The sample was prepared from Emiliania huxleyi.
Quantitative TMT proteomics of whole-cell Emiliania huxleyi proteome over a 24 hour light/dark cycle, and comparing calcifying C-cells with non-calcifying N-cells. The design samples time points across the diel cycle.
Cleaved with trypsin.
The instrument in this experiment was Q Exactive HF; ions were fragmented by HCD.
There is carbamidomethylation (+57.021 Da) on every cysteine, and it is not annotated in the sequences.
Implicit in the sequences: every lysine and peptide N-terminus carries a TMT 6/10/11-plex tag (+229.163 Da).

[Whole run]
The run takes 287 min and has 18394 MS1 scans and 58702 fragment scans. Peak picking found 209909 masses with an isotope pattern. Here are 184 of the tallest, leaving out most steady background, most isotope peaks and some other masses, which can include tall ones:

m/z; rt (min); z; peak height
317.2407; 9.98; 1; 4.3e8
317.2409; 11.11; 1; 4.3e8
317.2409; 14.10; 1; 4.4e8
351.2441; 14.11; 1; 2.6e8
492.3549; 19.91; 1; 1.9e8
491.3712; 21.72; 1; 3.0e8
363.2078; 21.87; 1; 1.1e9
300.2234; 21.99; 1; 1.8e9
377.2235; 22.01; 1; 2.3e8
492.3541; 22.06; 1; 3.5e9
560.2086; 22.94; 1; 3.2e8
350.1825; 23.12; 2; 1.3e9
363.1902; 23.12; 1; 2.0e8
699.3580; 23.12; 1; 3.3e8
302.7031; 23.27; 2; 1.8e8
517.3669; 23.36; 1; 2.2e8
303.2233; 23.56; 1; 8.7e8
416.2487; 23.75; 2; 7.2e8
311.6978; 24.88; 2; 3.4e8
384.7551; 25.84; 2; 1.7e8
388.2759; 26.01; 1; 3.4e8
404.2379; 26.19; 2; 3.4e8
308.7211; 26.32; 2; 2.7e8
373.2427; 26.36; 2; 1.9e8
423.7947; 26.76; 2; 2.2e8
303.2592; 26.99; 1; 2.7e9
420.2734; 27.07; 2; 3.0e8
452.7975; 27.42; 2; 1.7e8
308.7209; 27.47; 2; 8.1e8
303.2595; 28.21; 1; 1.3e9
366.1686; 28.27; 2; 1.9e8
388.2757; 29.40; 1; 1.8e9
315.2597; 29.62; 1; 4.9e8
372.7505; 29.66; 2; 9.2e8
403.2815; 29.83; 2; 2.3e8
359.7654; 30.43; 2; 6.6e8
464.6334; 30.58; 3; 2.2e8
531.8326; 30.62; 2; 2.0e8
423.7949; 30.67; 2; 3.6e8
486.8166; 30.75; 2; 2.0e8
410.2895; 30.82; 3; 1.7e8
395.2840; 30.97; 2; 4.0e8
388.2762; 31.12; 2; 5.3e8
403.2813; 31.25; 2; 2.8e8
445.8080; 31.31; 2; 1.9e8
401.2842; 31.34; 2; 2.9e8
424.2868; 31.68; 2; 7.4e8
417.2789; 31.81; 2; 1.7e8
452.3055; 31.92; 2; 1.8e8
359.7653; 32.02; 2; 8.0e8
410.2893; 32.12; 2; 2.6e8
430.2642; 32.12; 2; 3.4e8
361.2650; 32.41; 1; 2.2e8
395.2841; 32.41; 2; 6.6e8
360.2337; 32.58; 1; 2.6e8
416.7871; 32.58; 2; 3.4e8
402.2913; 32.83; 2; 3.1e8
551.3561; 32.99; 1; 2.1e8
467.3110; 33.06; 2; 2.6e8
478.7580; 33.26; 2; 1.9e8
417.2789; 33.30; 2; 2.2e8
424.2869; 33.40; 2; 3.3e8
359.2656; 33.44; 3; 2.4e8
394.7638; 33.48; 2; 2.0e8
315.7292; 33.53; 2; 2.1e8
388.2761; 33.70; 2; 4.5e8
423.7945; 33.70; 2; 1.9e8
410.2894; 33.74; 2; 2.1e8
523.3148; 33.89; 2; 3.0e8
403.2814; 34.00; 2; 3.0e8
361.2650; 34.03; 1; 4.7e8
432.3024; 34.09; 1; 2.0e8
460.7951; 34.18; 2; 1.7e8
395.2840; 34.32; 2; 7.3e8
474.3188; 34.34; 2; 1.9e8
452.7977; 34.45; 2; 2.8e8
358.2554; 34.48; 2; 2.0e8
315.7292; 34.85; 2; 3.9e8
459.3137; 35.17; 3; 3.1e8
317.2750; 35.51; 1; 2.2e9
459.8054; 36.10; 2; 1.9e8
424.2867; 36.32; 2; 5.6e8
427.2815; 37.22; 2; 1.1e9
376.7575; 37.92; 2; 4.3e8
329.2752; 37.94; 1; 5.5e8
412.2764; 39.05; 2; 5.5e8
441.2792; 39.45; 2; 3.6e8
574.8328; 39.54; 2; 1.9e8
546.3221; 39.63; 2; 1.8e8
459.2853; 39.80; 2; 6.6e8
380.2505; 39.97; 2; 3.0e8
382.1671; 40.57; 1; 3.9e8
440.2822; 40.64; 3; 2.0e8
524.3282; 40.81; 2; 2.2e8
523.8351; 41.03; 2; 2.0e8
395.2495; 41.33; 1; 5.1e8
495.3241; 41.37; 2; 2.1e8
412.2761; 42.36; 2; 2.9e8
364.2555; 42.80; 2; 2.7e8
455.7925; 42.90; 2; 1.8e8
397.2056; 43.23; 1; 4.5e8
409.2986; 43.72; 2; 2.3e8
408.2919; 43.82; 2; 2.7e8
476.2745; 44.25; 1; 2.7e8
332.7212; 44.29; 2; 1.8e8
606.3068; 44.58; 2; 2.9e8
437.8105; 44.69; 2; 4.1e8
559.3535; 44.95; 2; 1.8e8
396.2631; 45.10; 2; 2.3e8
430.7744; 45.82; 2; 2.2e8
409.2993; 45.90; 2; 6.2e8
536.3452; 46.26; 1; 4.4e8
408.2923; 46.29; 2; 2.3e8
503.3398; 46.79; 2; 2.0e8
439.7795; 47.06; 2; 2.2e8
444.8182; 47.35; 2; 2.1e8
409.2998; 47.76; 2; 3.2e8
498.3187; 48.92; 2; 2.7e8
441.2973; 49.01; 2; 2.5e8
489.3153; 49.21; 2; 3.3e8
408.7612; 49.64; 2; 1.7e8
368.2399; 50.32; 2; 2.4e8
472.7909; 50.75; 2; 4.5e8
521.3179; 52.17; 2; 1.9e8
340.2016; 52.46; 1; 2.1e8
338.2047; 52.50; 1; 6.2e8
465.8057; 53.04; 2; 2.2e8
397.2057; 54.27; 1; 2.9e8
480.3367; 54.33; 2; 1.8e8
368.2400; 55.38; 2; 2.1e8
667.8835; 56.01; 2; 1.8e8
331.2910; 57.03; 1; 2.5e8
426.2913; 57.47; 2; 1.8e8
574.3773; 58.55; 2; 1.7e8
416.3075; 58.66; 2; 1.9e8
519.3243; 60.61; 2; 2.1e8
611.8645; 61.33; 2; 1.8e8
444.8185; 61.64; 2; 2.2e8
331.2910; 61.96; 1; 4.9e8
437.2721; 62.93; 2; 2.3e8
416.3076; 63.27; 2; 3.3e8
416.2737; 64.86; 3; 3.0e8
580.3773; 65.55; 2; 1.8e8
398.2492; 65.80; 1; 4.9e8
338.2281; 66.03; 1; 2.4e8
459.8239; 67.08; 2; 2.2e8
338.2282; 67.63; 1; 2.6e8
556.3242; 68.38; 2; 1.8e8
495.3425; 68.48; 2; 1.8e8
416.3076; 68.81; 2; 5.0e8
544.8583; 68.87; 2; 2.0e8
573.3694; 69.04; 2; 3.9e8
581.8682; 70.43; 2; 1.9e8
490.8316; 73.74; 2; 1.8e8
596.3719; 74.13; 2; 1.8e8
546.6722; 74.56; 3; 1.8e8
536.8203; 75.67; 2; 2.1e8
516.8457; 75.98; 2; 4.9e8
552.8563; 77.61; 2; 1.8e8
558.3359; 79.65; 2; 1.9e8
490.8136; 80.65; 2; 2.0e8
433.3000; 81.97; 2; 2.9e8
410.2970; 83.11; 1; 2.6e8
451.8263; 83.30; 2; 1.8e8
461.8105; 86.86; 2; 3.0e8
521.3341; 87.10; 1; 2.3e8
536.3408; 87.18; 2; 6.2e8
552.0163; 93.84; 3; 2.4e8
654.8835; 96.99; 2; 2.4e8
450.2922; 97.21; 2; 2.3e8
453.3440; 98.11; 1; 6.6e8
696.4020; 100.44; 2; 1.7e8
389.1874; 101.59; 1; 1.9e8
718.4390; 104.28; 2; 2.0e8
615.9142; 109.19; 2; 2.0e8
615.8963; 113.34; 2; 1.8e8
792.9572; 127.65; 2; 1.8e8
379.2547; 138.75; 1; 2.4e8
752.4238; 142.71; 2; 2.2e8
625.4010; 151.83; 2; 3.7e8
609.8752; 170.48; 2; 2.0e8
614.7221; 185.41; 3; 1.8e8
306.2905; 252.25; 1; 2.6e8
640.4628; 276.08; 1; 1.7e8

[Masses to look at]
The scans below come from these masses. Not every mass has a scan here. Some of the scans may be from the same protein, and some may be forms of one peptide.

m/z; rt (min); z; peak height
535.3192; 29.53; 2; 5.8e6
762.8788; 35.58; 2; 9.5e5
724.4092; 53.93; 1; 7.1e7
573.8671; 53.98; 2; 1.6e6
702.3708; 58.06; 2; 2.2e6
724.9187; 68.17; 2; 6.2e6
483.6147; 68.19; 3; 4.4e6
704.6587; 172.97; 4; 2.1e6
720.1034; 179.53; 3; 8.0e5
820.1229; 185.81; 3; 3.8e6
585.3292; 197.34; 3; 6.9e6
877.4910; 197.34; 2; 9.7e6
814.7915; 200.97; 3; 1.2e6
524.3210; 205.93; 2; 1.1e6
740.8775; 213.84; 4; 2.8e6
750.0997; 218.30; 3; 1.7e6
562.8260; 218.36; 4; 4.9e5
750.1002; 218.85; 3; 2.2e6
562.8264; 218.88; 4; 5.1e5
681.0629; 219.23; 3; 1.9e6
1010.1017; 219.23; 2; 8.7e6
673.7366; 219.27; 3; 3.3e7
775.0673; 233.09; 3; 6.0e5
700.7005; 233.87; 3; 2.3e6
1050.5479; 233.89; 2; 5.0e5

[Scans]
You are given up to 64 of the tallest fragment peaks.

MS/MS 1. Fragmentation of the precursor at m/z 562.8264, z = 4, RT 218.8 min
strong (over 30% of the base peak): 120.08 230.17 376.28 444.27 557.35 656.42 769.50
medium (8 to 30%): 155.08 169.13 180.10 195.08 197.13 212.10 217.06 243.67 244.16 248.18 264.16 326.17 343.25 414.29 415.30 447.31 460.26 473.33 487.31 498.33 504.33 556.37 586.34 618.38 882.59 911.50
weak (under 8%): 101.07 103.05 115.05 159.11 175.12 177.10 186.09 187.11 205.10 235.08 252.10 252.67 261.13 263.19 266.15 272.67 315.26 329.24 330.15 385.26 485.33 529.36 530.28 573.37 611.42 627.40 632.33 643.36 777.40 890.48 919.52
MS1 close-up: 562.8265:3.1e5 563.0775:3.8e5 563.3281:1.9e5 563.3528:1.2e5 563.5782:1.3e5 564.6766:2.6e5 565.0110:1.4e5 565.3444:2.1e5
Identified fragments: 101.07 -> immonium Q, 115.05 -> internal-GG, 120.08 -> immonium F, 155.08 -> internal-PG, 159.11 -> internal-SV-CO, 177.10 -> internal-GF-CO, 186.09 -> internal-GQ, 187.11 -> internal-SV, 205.10 -> internal-GF, 212.10 -> internal-NP, 217.06 -> internal-M(+15.99)S-H2O, 230.17 -> intact tag, 235.08 -> internal-M(+15.99)S, 244.16 -> y2-NH3++, 252.67 -> y2++, 261.13 -> internal-LM(+15.99), 272.67 -> y3-NH3++, 329.24 -> b1+, 376.28 -> y1+, 444.27 -> b2+, 460.26 -> y7++, 487.31 -> y2-NH3+, 504.33 -> y2+, 529.36 -> a3+, 557.35 -> b3+, 618.38 -> y4+, 656.42 -> b4+, 769.50 -> b5+, 882.59 -> b6+, 919.52 -> y7+
Call: VDIVLLM(+15.99)SVNPGFGGQK (confidence 0.99)
Protein: Ribulose-phosphate 3-epimerase (RPE2, R1CZ77)

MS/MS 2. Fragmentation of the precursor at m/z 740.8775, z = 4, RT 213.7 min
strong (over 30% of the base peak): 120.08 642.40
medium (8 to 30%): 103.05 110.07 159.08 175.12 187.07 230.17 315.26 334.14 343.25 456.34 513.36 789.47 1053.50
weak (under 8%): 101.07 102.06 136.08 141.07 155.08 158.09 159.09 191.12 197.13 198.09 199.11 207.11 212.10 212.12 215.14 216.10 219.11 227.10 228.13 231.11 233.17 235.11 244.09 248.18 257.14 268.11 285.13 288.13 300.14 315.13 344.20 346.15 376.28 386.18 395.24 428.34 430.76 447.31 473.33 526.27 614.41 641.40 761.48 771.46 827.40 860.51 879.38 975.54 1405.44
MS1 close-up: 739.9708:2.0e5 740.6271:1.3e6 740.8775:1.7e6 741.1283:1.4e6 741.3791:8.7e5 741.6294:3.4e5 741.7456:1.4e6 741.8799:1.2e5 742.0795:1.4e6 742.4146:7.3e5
Identified fragments: 102.06 -> immonium E, 110.07 -> immonium H, 120.08 -> immonium F, 141.07 -> internal-AS-H2O, 158.09 -> y1-NH3+, 159.08 -> internal-AS, 175.12 -> y1+, 187.07 -> internal-GE, 197.13 -> internal-IT-H2O, 198.09 -> internal-GAS-H2O, 199.11 -> internal-PE-CO, 207.11 -> internal-SF-CO, 215.14 -> internal-IT, 216.10 -> internal-GAS, 219.11 -> y5+++, 227.10 -> internal-PE, 230.17 -> intact tag, 235.11 -> internal-SF, 244.09 -> internal-DAG, 257.14 -> internal-FH-CO, 285.13 -> internal-FH, 315.13 -> internal-ADAG, 315.26 -> a1+, 334.14 -> internal-GEF, 343.25 -> b1+, 386.18 -> internal-TFH, 428.34 -> a2+, 456.34 -> b2+, 513.36 -> b3+, 526.27 -> y4+, 614.41 -> a4+, 642.40 -> b4+, 761.48 -> a5+, 771.46 -> b5-H2O+, 789.47 -> b5+, 827.40 -> y7+, 860.51 -> b6+, 975.54 -> b7+, 1053.50 -> y9+
Call: IIGEFADAGASFITFHPEATEHVDR selected as M+1 (confidence 0.99)
Protein: Ribulose-phosphate 3-epimerase (RPE2, R1CZ77)

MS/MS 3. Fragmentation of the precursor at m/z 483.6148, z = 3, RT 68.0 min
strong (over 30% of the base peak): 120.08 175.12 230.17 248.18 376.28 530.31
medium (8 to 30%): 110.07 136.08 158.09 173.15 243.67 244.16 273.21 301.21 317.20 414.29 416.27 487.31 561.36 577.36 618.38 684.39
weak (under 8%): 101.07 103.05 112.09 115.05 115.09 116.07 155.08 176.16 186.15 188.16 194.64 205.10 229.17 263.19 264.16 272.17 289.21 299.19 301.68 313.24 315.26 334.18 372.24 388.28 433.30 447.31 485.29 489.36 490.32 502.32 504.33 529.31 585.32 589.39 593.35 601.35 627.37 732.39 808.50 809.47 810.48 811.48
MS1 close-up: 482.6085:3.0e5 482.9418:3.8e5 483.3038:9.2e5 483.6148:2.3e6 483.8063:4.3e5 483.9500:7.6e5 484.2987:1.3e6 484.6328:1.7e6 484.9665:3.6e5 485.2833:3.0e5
Relative to scan 1, this peptide measures about 799.45 Da lighter. The peaks in common include that scan's y1+, y2+ and y4+.
Identified fragments: 101.07 -> immonium Q, 115.05 -> internal-GG, 120.08 -> immonium F, 155.08 -> internal-PG, 205.10 -> internal-GF, 230.17 -> intact tag, 244.16 -> y2-NH3++, 289.21 -> a1+, 317.20 -> b1+, 376.28 -> y1+, 388.28 -> a2+, 416.27 -> b2+, 487.31 -> y2-NH3+, 502.32 -> a3+, 504.33 -> y2+, 530.31 -> b3+, 561.36 -> y3+, 601.35 -> y4-NH3+, 618.38 -> y4+, 627.37 -> b4+, 684.39 -> b5+
Call: SVNPGFGGQK (confidence 0.99)
Protein: Ribulose-phosphate 3-epimerase (RPE2, R1CZ77)

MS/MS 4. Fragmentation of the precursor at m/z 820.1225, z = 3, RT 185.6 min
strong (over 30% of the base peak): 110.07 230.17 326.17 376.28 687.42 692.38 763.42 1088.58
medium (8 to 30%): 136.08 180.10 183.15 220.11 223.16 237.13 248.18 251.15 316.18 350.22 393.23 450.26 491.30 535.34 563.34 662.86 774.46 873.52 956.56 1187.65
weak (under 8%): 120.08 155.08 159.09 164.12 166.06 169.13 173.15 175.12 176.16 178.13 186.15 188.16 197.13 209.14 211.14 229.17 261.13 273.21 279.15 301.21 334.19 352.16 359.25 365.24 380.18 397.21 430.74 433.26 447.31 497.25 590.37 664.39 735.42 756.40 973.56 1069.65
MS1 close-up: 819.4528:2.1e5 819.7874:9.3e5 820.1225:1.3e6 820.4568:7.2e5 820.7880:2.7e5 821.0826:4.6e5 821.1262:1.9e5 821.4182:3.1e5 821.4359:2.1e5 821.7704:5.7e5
Identified fragments: 110.07 -> immonium H, 136.08 -> immonium Y, 169.13 -> internal-PV-CO, 183.15 -> internal-PI-CO, 197.13 -> internal-PV, 209.14 -> internal-VH-CO, 211.14 -> internal-PI, 223.16 -> internal-HL-CO, 230.17 -> intact tag, 237.13 -> internal-VH, 251.15 -> internal-HL, 261.13 -> internal-LM(+15.99), 326.17 -> internal-PID, 350.22 -> internal-VHL, 352.16 -> internal-DVH, 359.25 -> y1-NH3+, 365.24 -> a1+, 376.28 -> y1+, 393.23 -> b1+, 397.21 -> internal-APID, 450.26 -> b2+, 491.30 -> y2+, 497.25 -> internal-VHLM(+15.99), 535.34 -> a3+, 563.34 -> b3+, 590.37 -> y3+, 662.86 -> b10++, 664.39 -> a4+, 687.42 -> y4+, 692.38 -> b4+, 735.42 -> a5+, 763.42 -> b5+, 774.46 -> y5+, 873.52 -> y6+, 956.56 -> y7-CH4SO+, 973.56 -> b7+, 1069.65 -> y8-CH4SO+, 1088.58 -> b8+, 1187.65 -> b9+
Call: YGIEAPIDVHLM(+15.99)VSPVDK selected as M+1 (confidence 0.99)
Protein: Ribulose-phosphate 3-epimerase (RPE2, R1CZ77)

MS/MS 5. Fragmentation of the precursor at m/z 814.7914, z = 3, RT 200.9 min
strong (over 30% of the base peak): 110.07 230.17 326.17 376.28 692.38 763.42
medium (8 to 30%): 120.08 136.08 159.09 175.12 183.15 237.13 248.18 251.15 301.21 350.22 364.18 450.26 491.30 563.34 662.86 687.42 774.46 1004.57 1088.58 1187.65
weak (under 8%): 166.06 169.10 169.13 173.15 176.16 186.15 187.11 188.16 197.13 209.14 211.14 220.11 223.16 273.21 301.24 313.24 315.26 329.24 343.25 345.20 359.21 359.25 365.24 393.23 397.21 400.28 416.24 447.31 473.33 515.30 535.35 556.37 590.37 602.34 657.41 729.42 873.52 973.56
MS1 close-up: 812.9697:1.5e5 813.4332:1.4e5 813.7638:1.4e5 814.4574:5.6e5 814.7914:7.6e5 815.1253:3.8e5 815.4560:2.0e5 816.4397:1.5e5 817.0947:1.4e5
Identified fragments: 110.07 -> immonium H, 136.08 -> immonium Y, 169.10 -> internal-AP, 169.13 -> internal-PV-CO, 183.15 -> internal-PI-CO, 187.11 -> internal-VS, 197.13 -> internal-PV, 209.14 -> internal-VH-CO, 211.14 -> internal-PI, 223.16 -> internal-HL-CO, 230.17 -> intact tag, 237.13 -> internal-VH, 251.15 -> internal-HL, 326.17 -> internal-PID, 350.22 -> internal-VHL, 359.25 -> y1-NH3+, 365.24 -> a1+, 376.28 -> y1+, 393.23 -> b1+, 397.21 -> internal-APID, 450.26 -> b2+, 491.30 -> y2+, 535.35 -> a3+, 563.34 -> b3+, 590.37 -> y3+, 662.86 -> b10++, 687.42 -> y4+, 692.38 -> b4+, 763.42 -> b5+, 774.46 -> y5+, 873.52 -> y6+, 973.56 -> b7+, 1004.57 -> y7+, 1088.58 -> b8+, 1187.65 -> b9+
Call: YGIEAPIDVHLMVSPVDK selected as M+1 (confidence 0.99)
Protein: Ribulose-phosphate 3-epimerase (RPE2, R1CZ77)

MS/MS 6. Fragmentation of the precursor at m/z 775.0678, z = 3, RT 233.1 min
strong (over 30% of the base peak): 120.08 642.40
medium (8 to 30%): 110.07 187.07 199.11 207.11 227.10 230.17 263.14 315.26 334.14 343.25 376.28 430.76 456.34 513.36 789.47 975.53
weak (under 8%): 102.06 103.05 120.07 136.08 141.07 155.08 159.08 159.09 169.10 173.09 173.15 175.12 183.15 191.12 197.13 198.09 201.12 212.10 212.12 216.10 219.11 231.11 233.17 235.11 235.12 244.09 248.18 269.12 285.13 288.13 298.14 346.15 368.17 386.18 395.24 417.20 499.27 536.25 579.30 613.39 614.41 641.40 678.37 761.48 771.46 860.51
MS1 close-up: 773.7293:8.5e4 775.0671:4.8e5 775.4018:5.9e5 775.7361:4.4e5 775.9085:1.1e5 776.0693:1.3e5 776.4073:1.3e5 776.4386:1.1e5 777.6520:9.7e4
Identified fragments: 102.06 -> y1-H2O+, 110.07 -> immonium H, 120.07 -> y1+, 120.08 -> immonium F, 141.07 -> internal-AS-H2O, 159.08 -> internal-AS, 173.09 -> y2-H2O+, 187.07 -> internal-GE, 191.12 -> internal-FA-CO, 198.09 -> internal-GAS-H2O, 199.11 -> internal-PE-CO, 207.11 -> internal-SF-CO, 216.10 -> internal-GAS, 219.11 -> internal-FA, 227.10 -> internal-PE, 230.17 -> intact tag, 235.11 -> internal-SF, 235.12 -> internal-HP, 244.09 -> internal-DAG, 285.13 -> internal-FH, 298.14 -> internal-PEA, 315.26 -> a1+, 334.14 -> internal-GEF, 343.25 -> b1+, 368.17 -> internal-TFH-H2O, 386.18 -> internal-TFH, 417.20 -> y4+, 456.34 -> b2+, 499.27 -> internal-ITFH, 513.36 -> b3+, 536.25 -> y5-H2O+, 614.41 -> a4+, 642.40 -> b4+, 761.48 -> a5+, 771.46 -> b5-H2O+, 789.47 -> b5+, 860.51 -> b6+, 975.53 -> b7+
Call: IIGEFADAGASFITFHPEAT (confidence 0.90)
Protein: Ribulose-phosphate 3-epimerase (RPE2, R1CZ77)

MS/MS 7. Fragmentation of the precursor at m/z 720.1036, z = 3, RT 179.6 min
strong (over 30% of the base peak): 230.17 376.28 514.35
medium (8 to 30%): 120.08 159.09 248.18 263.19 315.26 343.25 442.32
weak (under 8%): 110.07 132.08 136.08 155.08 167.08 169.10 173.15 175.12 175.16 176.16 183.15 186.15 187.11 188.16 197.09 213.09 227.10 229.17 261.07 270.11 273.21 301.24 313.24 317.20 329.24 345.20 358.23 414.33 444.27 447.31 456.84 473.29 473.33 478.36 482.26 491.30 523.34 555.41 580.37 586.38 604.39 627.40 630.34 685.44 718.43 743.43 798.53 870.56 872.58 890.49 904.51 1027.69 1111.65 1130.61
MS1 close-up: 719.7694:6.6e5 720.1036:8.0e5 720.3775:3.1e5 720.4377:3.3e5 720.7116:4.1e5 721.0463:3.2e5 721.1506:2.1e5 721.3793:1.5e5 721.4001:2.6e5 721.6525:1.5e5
Identified fragments: 159.09 -> immonium W, 213.09 -> internal-DP, 227.10 -> internal-PE, 230.17 -> intact tag, 315.26 -> a1+, 343.25 -> b1+, 376.28 -> y1+, 414.33 -> a2+, 442.32 -> b2+, 456.84 -> b4++, 473.29 -> y2-H2O+, 491.30 -> y2+, 514.35 -> b5++, 555.41 -> b3+, 586.38 -> y3-H2O+, 604.39 -> y3+, 627.40 -> b7++, 685.44 -> internal-VLKD, 718.43 -> y4+, 904.51 -> y5+, 1027.69 -> b5+, 1130.61 -> y7+
Call: LVLKDPEWNLDK selected as M+1 (confidence 0.99)
Protein: Uncharacterized protein (EMIHUDRAFT_358269, R1DHF1)

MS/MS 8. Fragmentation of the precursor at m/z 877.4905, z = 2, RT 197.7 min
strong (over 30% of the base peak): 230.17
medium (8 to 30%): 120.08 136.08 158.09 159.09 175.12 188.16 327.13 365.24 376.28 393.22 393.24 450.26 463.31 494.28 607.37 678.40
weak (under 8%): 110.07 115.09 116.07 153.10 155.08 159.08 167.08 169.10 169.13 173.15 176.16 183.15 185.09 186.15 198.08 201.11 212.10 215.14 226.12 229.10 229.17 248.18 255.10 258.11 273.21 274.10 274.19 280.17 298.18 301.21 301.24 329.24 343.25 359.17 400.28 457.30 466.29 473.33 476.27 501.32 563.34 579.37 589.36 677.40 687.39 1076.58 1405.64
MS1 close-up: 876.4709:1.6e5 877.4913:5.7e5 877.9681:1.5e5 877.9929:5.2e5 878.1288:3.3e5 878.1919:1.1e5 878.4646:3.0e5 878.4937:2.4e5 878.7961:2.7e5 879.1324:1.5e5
Identified fragments: 120.08 -> immonium F, 136.08 -> immonium Y, 158.09 -> y1-NH3+, 175.12 -> y1+, 230.17 -> intact tag, 274.10 -> internal-SAD, 280.17 -> internal-PSI-H2O, 298.18 -> internal-PSI, 365.24 -> a1+, 393.22 -> y3+, 393.24 -> b1+, 466.29 -> a2+, 476.27 -> b2-H2O+, 494.28 -> b2+, 579.37 -> a3+, 589.36 -> b3-H2O+, 607.37 -> b3+, 678.40 -> b4+, 1076.58 -> y10+
Call: YTIAPSILSADFAR (confidence 0.90)
Protein: Ribulose-phosphate 3-epimerase (RPE2, R1CZ77)

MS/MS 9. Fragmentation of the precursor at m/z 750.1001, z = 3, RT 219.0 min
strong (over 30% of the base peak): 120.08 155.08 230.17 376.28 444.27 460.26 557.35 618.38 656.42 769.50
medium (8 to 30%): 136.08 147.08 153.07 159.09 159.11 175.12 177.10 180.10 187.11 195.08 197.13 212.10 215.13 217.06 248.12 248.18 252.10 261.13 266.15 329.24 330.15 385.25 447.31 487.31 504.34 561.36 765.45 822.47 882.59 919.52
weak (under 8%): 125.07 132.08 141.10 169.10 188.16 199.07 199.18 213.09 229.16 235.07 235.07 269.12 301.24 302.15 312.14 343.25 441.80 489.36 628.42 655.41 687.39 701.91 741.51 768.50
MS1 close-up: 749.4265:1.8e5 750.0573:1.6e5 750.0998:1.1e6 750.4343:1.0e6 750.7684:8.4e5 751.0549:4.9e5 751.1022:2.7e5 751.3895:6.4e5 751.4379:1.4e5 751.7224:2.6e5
Same neutral mass as scan 1, in a different charge state and at about the same time. Recurring here: scan 1's b4+, b5+, b6+, y1+, y2+, y4+, y7+ and y7++.
Identified fragments: 120.08 -> immonium F, 155.08 -> internal-PG, 159.11 -> internal-SV-CO, 169.10 -> internal-SV-H2O, 187.11 -> internal-SV, 212.10 -> internal-NP, 217.06 -> internal-M(+15.99)S-H2O, 230.17 -> intact tag, 235.07 -> internal-M(+15.99)S, 261.13 -> internal-LM(+15.99), 269.12 -> internal-NPG, 301.24 -> a1+, 302.15 -> internal-PGF, 329.24 -> b1+, 376.28 -> y1+, 444.27 -> b2+, 460.26 -> y7++, 487.31 -> y2-NH3+, 504.34 -> y2+, 557.35 -> b3+, 561.36 -> y3+, 618.38 -> y4+, 628.42 -> a4+, 656.42 -> b4+, 741.51 -> a5+, 765.45 -> y5+, 769.50 -> b5+, 822.47 -> y6+, 882.59 -> b6+, 919.52 -> y7+
Call: VDIVLLM(+15.99)SVNPGFGGQK (confidence 0.99)
Protein: Ribulose-phosphate 3-epimerase (RPE2, R1CZ77)

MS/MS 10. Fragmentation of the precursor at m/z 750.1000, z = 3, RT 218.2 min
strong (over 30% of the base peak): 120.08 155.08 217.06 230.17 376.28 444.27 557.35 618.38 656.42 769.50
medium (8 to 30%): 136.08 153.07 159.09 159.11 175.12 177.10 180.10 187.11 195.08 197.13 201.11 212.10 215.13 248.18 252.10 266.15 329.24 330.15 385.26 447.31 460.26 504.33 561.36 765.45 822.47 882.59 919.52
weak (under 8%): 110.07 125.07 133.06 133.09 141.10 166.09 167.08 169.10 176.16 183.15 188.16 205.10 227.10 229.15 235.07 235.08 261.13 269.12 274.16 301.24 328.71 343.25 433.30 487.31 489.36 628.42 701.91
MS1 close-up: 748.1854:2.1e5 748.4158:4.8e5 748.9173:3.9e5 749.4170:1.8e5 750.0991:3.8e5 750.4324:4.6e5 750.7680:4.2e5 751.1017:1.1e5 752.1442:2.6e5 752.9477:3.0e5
Same precursor as scan 9. Shared peaks include that scan's y1+, y2+, y3+, y4+, y5+, y6+, y7+ and y7++.
Identified fragments: 120.08 -> immonium F, 155.08 -> internal-PG, 159.11 -> internal-SV-CO, 169.10 -> internal-SV-H2O, 177.10 -> internal-GF-CO, 187.11 -> internal-SV, 205.10 -> internal-GF, 212.10 -> internal-NP, 217.06 -> internal-M(+15.99)S-H2O, 230.17 -> intact tag, 235.08 -> internal-M(+15.99)S, 261.13 -> internal-LM(+15.99), 269.12 -> internal-NPG, 301.24 -> a1+, 329.24 -> b1+, 376.28 -> y1+, 444.27 -> b2+, 460.26 -> y7++, 487.31 -> y2-NH3+, 504.33 -> y2+, 557.35 -> b3+, 561.36 -> y3+, 618.38 -> y4+, 628.42 -> a4+, 656.42 -> b4+, 765.45 -> y5+, 769.50 -> b5+, 822.47 -> y6+, 882.59 -> b6+, 919.52 -> y7+
Call: VDIVLLM(+15.99)SVNPGFGGQK (confidence 0.99)
Protein: Ribulose-phosphate 3-epimerase (RPE2, R1CZ77)

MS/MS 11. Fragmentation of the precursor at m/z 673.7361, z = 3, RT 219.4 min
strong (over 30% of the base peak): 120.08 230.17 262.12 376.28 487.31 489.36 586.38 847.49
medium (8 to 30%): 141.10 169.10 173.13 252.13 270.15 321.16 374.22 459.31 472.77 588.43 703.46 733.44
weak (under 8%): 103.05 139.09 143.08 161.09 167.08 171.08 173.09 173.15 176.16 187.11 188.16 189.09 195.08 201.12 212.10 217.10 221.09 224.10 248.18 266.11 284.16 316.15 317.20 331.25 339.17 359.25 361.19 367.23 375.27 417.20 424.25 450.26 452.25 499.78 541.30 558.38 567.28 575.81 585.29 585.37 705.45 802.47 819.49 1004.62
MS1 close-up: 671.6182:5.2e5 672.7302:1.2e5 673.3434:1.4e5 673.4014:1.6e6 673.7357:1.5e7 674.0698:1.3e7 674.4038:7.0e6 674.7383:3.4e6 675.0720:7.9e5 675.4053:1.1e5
Identified fragments: 120.08 -> immonium F, 141.10 -> internal-PA-CO, 161.09 -> internal-TS-CO, 169.10 -> internal-PA, 171.08 -> internal-TS-H2O, 173.09 -> internal-AT, 173.13 -> internal-SL-CO, 189.09 -> internal-TS, 201.12 -> internal-SL, 212.10 -> internal-NP, 230.17 -> intact tag, 252.13 -> internal-PAT-H2O, 262.12 -> internal-FN, 270.15 -> internal-PAT, 316.15 -> internal-SLD, 317.20 -> b1+, 359.25 -> y1-NH3+, 361.19 -> internal-VFN, 374.22 -> b2+, 376.28 -> y1+, 417.20 -> internal-TSLD, 459.31 -> a3+, 487.31 -> b3+, 489.36 -> y2+, 558.38 -> a4+, 585.29 -> internal-PATSLD, 586.38 -> b4+, 588.43 -> y3+, 703.46 -> y4+, 705.45 -> a5+, 733.44 -> b5+, 819.49 -> a6+, 847.49 -> b6+, 1004.62 -> y7+
Call: SGLVFNPATSLDVLK (confidence 0.99)
Protein: Ribulose-phosphate 3-epimerase (RPE2, R1CZ77)

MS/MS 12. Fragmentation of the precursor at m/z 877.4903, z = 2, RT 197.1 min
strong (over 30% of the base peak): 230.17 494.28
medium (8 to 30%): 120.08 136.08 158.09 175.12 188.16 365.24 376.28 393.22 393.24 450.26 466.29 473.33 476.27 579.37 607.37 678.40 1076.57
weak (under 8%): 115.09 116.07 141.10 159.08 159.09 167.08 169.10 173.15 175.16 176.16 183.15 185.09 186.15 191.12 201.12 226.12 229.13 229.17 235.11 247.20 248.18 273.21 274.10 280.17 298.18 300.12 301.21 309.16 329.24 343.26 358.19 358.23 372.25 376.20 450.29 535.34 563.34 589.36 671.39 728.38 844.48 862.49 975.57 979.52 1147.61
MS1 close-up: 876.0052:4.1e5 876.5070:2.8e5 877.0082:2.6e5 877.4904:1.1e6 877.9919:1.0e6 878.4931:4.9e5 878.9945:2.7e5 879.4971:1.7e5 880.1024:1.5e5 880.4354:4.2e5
The same precursor as scan 8. The peaks in common include scan 8's b1+, b2+, b3+, b4+, y1+, y3+ and y10+.
Identified fragments: 120.08 -> immonium F, 136.08 -> immonium Y, 141.10 -> internal-AP-CO, 158.09 -> y1-NH3+, 159.08 -> internal-SA, 167.08 -> internal-PS-H2O, 169.10 -> internal-AP, 175.12 -> y1+, 185.09 -> internal-PS, 201.12 -> internal-SI, 229.13 -> y2-NH3+, 230.17 -> intact tag, 274.10 -> internal-SAD, 280.17 -> internal-PSI-H2O, 298.18 -> internal-PSI, 365.24 -> a1+, 376.20 -> y3-NH3+, 393.22 -> y3+, 393.24 -> b1+, 466.29 -> a2+, 476.27 -> b2-H2O+, 494.28 -> b2+, 579.37 -> a3+, 589.36 -> b3-H2O+, 607.37 -> b3+, 678.40 -> b4+, 844.48 -> b6-H2O+, 862.49 -> b6+, 975.57 -> b7+, 979.52 -> y9+, 1076.57 -> y10+, 1147.61 -> y11+
Call: YTIAPSILSADFAR (confidence 0.99)
Protein: Ribulose-phosphate 3-epimerase (RPE2, R1CZ77)

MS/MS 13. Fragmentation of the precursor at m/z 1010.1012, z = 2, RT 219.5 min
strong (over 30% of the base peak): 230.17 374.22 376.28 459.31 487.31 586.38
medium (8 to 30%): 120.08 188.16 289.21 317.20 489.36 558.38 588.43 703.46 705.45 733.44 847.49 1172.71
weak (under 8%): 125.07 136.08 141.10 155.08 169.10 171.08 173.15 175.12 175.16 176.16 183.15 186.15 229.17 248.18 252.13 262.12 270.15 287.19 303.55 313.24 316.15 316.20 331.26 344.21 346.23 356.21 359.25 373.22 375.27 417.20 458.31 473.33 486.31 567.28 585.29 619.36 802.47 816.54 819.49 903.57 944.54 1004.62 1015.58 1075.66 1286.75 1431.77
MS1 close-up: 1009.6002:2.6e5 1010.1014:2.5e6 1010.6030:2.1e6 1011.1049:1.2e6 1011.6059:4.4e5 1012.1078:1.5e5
The same neutral mass as scan 11, in a different charge state and at about the same time. Shared peaks include scan 11's b4+, b5+, b6+, y1+, y2+, y3+, y4+ and y7+.
Identified fragments: 120.08 -> immonium F, 141.10 -> internal-PA-CO, 169.10 -> internal-PA, 230.17 -> intact tag, 252.13 -> internal-PAT-H2O, 262.12 -> internal-FN, 270.15 -> internal-PAT, 289.21 -> a1+, 316.15 -> internal-SLD, 317.20 -> b1+, 346.23 -> a2+, 356.21 -> b2-H2O+, 359.25 -> y1-NH3+, 374.22 -> b2+, 376.28 -> y1+, 417.20 -> internal-TSLD, 459.31 -> a3+, 487.31 -> b3+, 489.36 -> y2+, 558.38 -> a4+, 585.29 -> internal-PATSLD, 586.38 -> b4+, 588.43 -> y3+, 703.46 -> y4+, 705.45 -> a5+, 733.44 -> b5+, 816.54 -> y5+, 819.49 -> a6+, 847.49 -> b6+, 903.57 -> y6+, 944.54 -> b7+, 1004.62 -> y7+, 1015.58 -> b8+, 1075.66 -> y8+, 1172.71 -> y9+, 1286.75 -> y10+, 1431.77 -> b12+
Call: SGLVFNPATSLDVLK (confidence 0.99)
Protein: Ribulose-phosphate 3-epimerase (RPE2, R1CZ77)

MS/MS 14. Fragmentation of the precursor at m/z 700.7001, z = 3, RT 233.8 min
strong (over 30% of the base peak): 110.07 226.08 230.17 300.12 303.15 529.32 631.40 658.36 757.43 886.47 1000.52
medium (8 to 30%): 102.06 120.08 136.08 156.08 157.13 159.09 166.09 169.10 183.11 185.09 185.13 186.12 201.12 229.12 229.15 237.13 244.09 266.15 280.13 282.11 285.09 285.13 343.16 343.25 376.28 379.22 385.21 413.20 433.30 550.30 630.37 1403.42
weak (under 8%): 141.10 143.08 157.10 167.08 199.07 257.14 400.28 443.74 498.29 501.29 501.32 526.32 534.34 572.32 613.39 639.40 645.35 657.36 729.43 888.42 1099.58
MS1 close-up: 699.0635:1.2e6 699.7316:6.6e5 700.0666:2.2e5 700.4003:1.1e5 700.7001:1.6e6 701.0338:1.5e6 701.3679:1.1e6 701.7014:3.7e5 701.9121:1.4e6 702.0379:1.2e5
Identified fragments: 102.06 -> immonium E, 110.07 -> immonium H, 120.08 -> immonium F, 166.09 -> y1+, 230.17 -> intact tag, 244.09 -> internal-GAD, 285.13 -> y2-H2O+, 303.15 -> y2+, 343.16 -> internal-VEN, 343.25 -> b1+, 400.28 -> b2+, 501.32 -> a3+, 529.32 -> b3+, 630.37 -> a4+, 658.36 -> b4+, 729.43 -> a5+, 757.43 -> b5+, 886.47 -> b6+, 888.42 -> y9+, 1000.52 -> b7+, 1099.58 -> b8+
Call: LGEEVENVLAAGADTVHF (confidence 0.99)
Protein: Ribulose-phosphate 3-epimerase (RPE2, R1CZ77)

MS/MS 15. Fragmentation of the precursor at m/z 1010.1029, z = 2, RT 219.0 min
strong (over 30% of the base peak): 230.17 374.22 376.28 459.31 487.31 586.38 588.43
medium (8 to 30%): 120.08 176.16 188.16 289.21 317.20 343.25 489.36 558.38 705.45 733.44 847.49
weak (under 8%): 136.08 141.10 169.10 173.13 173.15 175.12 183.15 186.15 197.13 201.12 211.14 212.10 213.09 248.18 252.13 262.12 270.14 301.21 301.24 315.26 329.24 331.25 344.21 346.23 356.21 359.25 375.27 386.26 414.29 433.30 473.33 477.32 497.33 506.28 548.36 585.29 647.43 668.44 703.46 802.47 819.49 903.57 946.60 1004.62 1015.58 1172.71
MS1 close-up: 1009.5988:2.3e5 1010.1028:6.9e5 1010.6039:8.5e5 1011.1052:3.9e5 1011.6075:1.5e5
The same precursor as scan 13. Shared peaks include scan 13's b8+, y1+, y2+, y3+, y4+, y6+, y7+ and y9+.
Identified fragments: 120.08 -> immonium F, 141.10 -> internal-PA-CO, 169.10 -> internal-PA, 173.13 -> internal-SL-CO, 201.12 -> internal-SL, 212.10 -> internal-NP, 230.17 -> intact tag, 252.13 -> internal-PAT-H2O, 262.12 -> internal-FN, 270.14 -> internal-PAT, 289.21 -> a1+, 317.20 -> b1+, 346.23 -> a2+, 356.21 -> b2-H2O+, 359.25 -> y1-NH3+, 374.22 -> b2+, 376.28 -> y1+, 459.31 -> a3+, 487.31 -> b3+, 489.36 -> y2+, 558.38 -> a4+, 585.29 -> internal-PATSLD, 586.38 -> b4+, 588.43 -> y3+, 703.46 -> y4+, 705.45 -> a5+, 733.44 -> b5+, 819.49 -> a6+, 847.49 -> b6+, 903.57 -> y6+, 1004.62 -> y7+, 1015.58 -> b8+, 1172.71 -> y9+
Call: SGLVFNPATSLDVLK (confidence 0.99)
Protein: Ribulose-phosphate 3-epimerase (RPE2, R1CZ77)

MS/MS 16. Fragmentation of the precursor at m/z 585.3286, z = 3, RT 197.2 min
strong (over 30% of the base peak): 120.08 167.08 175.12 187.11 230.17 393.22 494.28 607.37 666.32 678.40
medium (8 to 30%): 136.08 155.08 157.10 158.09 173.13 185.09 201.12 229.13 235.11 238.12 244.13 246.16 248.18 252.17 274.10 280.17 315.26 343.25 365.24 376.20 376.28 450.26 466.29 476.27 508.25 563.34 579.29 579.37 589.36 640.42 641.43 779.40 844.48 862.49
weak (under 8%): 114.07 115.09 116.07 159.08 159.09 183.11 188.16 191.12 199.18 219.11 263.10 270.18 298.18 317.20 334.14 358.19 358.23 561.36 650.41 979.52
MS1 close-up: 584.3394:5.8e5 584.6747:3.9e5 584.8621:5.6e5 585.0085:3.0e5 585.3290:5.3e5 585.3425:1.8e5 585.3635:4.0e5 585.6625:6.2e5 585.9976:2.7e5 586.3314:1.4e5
Same neutral mass as scan 12, in a different charge state and at about the same time. Shared peaks include that scan's b2+, b3+, b4+, b6+, y1+, y3+ and y9+.
Identified fragments: 120.08 -> immonium F, 136.08 -> immonium Y, 157.10 -> internal-PS-CO, 158.09 -> y1-NH3+, 159.08 -> internal-SA, 167.08 -> internal-PS-H2O, 173.13 -> internal-SI-CO, 175.12 -> y1+, 183.11 -> internal-SI-H2O, 185.09 -> internal-PS, 191.12 -> internal-FA-CO, 201.12 -> internal-SI, 219.11 -> internal-FA, 229.13 -> y2-NH3+, 230.17 -> intact tag, 235.11 -> internal-DF-CO, 246.16 -> y2+, 263.10 -> internal-DF, 274.10 -> internal-SAD, 280.17 -> internal-PSI-H2O, 298.18 -> internal-PSI, 334.14 -> internal-ADF, 365.24 -> a1+, 376.20 -> y3-NH3+, 393.22 -> y3+, 466.29 -> a2+, 476.27 -> b2-H2O+, 494.28 -> b2+, 508.25 -> y4+, 579.29 -> y5+, 579.37 -> a3+, 589.36 -> b3-H2O+, 607.37 -> b3+, 650.41 -> a4+, 666.32 -> y6+, 678.40 -> b4+, 779.40 -> y7+, 844.48 -> b6-H2O+, 862.49 -> b6+, 979.52 -> y9+
Call: YTIAPSILSADFAR (confidence 0.99)
Protein: Ribulose-phosphate 3-epimerase (RPE2, R1CZ77)

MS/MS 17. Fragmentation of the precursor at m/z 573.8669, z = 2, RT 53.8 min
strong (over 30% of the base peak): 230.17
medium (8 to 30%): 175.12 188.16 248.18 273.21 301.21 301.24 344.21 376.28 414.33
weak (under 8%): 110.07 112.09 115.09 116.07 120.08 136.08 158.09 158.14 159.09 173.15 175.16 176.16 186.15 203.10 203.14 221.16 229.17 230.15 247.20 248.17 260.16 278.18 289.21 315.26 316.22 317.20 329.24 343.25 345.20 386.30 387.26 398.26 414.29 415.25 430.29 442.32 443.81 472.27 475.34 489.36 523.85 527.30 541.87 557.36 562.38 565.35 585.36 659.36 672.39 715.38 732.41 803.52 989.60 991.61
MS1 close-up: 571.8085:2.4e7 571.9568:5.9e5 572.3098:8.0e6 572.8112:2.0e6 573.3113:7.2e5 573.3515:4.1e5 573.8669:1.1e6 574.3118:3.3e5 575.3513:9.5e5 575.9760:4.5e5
Identified fragments: 230.17 -> intact tag, 316.22 -> a1+, 344.21 -> b1+, 376.28 -> y1+, 387.26 -> a2+, 415.25 -> b2+, 472.27 -> b3+, 475.34 -> y2+, 557.36 -> a4+, 562.38 -> y3+, 565.35 -> p-NH3++, 585.36 -> b4+, 672.39 -> b5+, 803.52 -> y6+
Call: NAGISVK (confidence 0.99)
Protein: Ribonuclease (EMIHUDRAFT_462234, R1FG57)

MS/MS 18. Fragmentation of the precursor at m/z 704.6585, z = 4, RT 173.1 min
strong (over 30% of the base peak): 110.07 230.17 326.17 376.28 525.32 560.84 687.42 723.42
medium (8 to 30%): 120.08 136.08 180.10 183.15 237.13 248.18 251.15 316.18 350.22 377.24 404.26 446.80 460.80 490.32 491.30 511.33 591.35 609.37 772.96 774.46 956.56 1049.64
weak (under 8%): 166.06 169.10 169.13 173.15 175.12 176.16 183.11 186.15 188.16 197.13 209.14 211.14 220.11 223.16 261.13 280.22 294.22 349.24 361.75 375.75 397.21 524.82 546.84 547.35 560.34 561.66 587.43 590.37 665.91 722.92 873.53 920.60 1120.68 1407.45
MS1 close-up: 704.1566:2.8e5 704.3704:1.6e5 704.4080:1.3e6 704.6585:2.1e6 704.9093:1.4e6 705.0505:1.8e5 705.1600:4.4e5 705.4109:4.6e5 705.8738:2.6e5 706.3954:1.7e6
Identified fragments: 110.07 -> immonium H, 136.08 -> immonium Y, 169.10 -> internal-AP, 169.13 -> internal-PV-CO, 183.15 -> internal-PI-CO, 197.13 -> internal-PV, 209.14 -> internal-VH-CO, 211.14 -> internal-PI, 223.16 -> internal-HL-CO, 230.17 -> intact tag, 237.13 -> internal-VH, 251.15 -> internal-HL, 261.13 -> internal-LM(+15.99), 294.22 -> b1++, 326.17 -> internal-PID, 350.22 -> internal-VHL, 375.75 -> b2++, 376.28 -> y1+, 397.21 -> internal-APID, 404.26 -> b3++, 460.80 -> b4++, 491.30 -> y2+, 525.32 -> b5++, 560.84 -> b6++, 587.43 -> b1+, 590.37 -> y3+, 609.37 -> b7++, 665.91 -> b8++, 687.42 -> y4+, 723.42 -> b9++, 772.96 -> b10++, 774.46 -> y5+, 873.53 -> y6+, 920.60 -> b4+, 956.56 -> y7-CH4SO+, 1049.64 -> b5+, 1120.68 -> b6+
Call: KYGIEAPIDVHLM(+15.99)VSPVDK selected as M+1 (confidence 0.98)
Protein: Ribulose-phosphate 3-epimerase (RPE2, R1CZ77)

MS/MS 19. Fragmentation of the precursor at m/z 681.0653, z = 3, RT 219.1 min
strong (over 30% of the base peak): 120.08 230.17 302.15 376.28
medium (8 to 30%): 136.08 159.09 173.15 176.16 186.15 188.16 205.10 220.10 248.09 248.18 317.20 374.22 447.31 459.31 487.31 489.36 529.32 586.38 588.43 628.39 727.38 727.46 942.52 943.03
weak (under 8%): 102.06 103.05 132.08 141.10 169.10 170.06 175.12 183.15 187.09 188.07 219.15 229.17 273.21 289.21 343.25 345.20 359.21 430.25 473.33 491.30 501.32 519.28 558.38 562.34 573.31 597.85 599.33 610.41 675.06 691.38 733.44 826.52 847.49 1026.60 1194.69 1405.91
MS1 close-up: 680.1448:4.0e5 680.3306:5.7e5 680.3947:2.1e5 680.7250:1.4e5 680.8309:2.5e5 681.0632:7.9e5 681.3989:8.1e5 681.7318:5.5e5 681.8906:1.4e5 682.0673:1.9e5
Relative to scan 15, the neutral mass is about 21.98 Da heavier. Shared peaks include scan 15's b2+, b3+, b4+, b5+, b6+, y1+, y2+ and y3+. Shifted by that mass: that scan's y7+ to 1026.60, y9+ to 1194.69.
Identified fragments: 120.08 -> immonium F, 230.17 -> intact tag, 289.21 -> a1+, 317.20 -> b1+, 374.22 -> b2+, 376.28 -> y1+, 459.31 -> a3+, 487.31 -> b3+, 489.36 -> y2+, 558.38 -> a4+, 586.38 -> b4+, 588.43 -> y3+, 597.85 -> y9++, 675.06 -> p-H2O+++, 733.44 -> b5+, 847.49 -> b6+, 1026.60 -> y7+, 1194.69 -> y9+
Call: SGLVFNPATSLDVLK, carrying a sodium ion in place of a proton (+21.982 Da) at an undetermined site (confidence 0.90)
Protein: Ribulose-phosphate 3-epimerase (RPE2, R1CZ77)

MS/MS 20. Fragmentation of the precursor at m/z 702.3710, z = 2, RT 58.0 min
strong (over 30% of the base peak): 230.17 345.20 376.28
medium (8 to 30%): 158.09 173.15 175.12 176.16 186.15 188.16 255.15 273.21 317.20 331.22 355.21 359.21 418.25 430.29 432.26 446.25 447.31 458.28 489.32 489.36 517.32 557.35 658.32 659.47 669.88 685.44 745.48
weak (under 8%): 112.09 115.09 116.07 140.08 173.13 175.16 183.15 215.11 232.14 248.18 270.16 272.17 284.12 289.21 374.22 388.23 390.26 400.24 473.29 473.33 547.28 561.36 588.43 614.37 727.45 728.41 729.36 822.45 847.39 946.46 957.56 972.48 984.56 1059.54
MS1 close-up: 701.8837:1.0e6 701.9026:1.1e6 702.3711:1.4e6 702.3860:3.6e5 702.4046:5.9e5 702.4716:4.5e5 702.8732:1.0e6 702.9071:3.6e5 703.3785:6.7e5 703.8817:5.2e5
Identified fragments: 112.09 -> immonium R-NH3, 158.09 -> y1-NH3+, 175.12 -> y1+, 215.11 -> y2-NH3+, 230.17 -> intact tag, 232.14 -> y2+, 317.20 -> a1+, 345.20 -> b1+, 430.29 -> a2+, 432.26 -> y4+, 458.28 -> b2+, 547.28 -> y5+, 557.35 -> b3+, 614.37 -> b4+, 728.41 -> b5+, 847.39 -> y8+, 946.46 -> y9+, 972.48 -> b7+, 1059.54 -> y10+
Call: DIVGNEDTVGR (confidence 0.99)
Protein: AAA+ ATPase domain-containing protein (EMIHUDRAFT_439101, R1CQS8)

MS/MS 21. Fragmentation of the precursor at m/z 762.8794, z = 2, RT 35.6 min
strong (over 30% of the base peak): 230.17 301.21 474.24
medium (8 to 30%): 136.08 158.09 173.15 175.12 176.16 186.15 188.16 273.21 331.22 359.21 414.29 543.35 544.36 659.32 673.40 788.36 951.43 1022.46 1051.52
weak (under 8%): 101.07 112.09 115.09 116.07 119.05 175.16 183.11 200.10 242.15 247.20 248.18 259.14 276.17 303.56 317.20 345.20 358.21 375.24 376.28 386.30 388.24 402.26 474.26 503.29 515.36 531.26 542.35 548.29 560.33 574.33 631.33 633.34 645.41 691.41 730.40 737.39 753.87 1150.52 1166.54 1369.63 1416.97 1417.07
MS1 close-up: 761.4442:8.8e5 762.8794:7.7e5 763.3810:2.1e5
Identified fragments: 101.07 -> immonium Q, 112.09 -> immonium R-NH3, 136.08 -> immonium Y, 158.09 -> y1-NH3+, 175.12 -> y1+, 230.17 -> intact tag, 259.14 -> y2-NH3+, 276.17 -> y2+, 331.22 -> a1+, 358.21 -> y3-NH3+, 359.21 -> b1+, 375.24 -> y3+, 474.24 -> b2+, 503.29 -> y4+, 531.26 -> b3+, 574.33 -> y5+, 631.33 -> a4+, 659.32 -> b4+, 737.39 -> y6+, 753.87 -> p-H2O++, 788.36 -> b5+, 951.43 -> b6+, 1022.46 -> b7+, 1051.52 -> y9+, 1150.52 -> b8+, 1166.54 -> y10+
Call: EDGQEYAQVTR (confidence 0.99)
Protein: S1-like domain-containing protein (EMIHUDRAFT_68064, R1DK29)

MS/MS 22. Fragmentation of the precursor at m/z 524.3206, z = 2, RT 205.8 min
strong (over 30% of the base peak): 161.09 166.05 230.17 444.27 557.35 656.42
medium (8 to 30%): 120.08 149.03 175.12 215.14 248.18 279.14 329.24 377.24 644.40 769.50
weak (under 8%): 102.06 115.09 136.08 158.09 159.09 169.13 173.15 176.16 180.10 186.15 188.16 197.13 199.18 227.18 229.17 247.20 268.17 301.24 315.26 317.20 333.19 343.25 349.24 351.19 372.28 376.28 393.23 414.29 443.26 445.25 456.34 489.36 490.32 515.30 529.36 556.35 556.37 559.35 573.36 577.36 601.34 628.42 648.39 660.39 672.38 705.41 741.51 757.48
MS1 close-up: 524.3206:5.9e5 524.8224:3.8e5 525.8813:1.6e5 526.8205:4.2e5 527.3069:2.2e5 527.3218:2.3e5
Compared with scan 1, the neutral mass is about 1200.65 Da lighter. Shared peaks include scan 1's b1+, b2+, b3+, b4+ and b5+.
Identified fragments: 102.06 -> y1-CH4SO+, 166.05 -> y1+, 199.18 -> internal-LL-CO, 215.14 -> y2-CH4SO+, 227.18 -> internal-LL, 230.17 -> intact tag, 279.14 -> y2+, 301.24 -> a1+, 329.24 -> b1+, 444.27 -> b2+, 529.36 -> a3+, 557.35 -> b3+, 628.42 -> a4+, 656.42 -> b4+, 741.51 -> a5+, 769.50 -> b5+
Call: VDIVLLM(+15.99) (confidence 0.99)
Protein: Ribulose-phosphate 3-epimerase (RPE2, R1CZ77)

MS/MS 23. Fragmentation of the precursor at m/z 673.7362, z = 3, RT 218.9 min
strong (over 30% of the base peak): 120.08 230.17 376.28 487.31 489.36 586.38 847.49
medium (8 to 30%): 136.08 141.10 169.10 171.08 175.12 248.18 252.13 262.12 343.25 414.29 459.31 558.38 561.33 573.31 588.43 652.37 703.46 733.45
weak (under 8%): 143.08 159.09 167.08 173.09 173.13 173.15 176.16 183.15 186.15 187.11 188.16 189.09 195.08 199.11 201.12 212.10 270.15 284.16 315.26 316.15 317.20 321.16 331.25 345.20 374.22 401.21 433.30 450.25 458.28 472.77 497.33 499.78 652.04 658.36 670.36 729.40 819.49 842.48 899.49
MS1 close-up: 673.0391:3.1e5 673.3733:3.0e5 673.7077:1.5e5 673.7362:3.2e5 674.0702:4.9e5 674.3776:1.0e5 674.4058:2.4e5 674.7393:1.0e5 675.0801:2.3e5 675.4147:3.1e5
Same precursor as scan 11. Shared peaks include scan 11's b3+, b4+, b5+, b6+, y1+, y2+, y3+ and y4+.
Identified fragments: 120.08 -> immonium F, 141.10 -> internal-PA-CO, 169.10 -> internal-PA, 171.08 -> internal-TS-H2O, 173.09 -> internal-AT, 173.13 -> internal-SL-CO, 189.09 -> internal-TS, 201.12 -> internal-SL, 212.10 -> internal-NP, 230.17 -> intact tag, 252.13 -> internal-PAT-H2O, 262.12 -> internal-FN, 270.15 -> internal-PAT, 316.15 -> internal-SLD, 317.20 -> b1+, 374.22 -> b2+, 376.28 -> y1+, 459.31 -> a3+, 487.31 -> b3+, 489.36 -> y2+, 558.38 -> a4+, 586.38 -> b4+, 588.43 -> y3+, 703.46 -> y4+, 733.45 -> b5+, 819.49 -> a6+, 847.49 -> b6+
Call: SGLVFNPATSLDVLK (confidence 0.99)
Protein: Ribulose-phosphate 3-epimerase (RPE2, R1CZ77)

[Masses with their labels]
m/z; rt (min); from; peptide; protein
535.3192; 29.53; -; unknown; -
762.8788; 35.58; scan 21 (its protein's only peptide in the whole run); EDGQEYAQVTR; S1-like domain-containing protein (R1DK29) (rests on one peptide)
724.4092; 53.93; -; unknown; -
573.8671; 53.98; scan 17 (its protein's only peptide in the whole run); NAGISVK; Ribonuclease (R1FG57) (rests on one peptide)
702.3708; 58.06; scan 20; DIVGNEDTVGR; AAA+ ATPase domain-containing protein (R1CQS8)
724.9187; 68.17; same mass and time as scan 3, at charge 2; SVNPGFGGQK; RPE2
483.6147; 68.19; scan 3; SVNPGFGGQK; RPE2
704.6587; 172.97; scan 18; KYGIEAPIDVHLM(+15.99)VSPVDK selected as M+1; RPE2
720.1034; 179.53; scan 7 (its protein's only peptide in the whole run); LVLKDPEWNLDK selected as M+1; Uncharacterized protein (R1DHF1) (rests on one peptide)
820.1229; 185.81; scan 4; YGIEAPIDVHLM(+15.99)VSPVDK selected as M+1; RPE2
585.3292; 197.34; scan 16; YTIAPSILSADFAR; RPE2
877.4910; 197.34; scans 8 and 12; YTIAPSILSADFAR; RPE2
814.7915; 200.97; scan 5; YGIEAPIDVHLMVSPVDK selected as M+1; RPE2
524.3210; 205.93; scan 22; VDIVLLM(+15.99); RPE2
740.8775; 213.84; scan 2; IIGEFADAGASFITFHPEATEHVDR selected as M+1; RPE2
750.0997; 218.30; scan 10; VDIVLLM(+15.99)SVNPGFGGQK; RPE2
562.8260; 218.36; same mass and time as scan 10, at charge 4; VDIVLLM(+15.99)SVNPGFGGQK; RPE2
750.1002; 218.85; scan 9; VDIVLLM(+15.99)SVNPGFGGQK; RPE2
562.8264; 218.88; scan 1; VDIVLLM(+15.99)SVNPGFGGQK; RPE2
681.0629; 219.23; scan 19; SGLVFNPATSLDVLK and a sodium ion in place of a proton (+21.982 Da), position not fixed by the fragments; RPE2
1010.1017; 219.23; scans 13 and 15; SGLVFNPATSLDVLK; RPE2
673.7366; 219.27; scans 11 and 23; SGLVFNPATSLDVLK; RPE2
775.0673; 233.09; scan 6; IIGEFADAGASFITFHPEAT; RPE2
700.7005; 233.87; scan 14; LGEEVENVLAAGADTVHF; RPE2
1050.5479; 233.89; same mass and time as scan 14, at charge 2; LGEEVENVLAAGADTVHF; RPE2

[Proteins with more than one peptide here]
- Scans 1, 2, 3, 4, 5, 6, 8, 9, 10, 11, 12, 13, 14, 15, 16, 18, 19, 22 and 23: 10 peptides of Ribulose-phosphate 3-epimerase (RPE2, R1CZ77). These scans cover residues 33-64, 87-130, 142-156 and 162-178 of its 261 residues.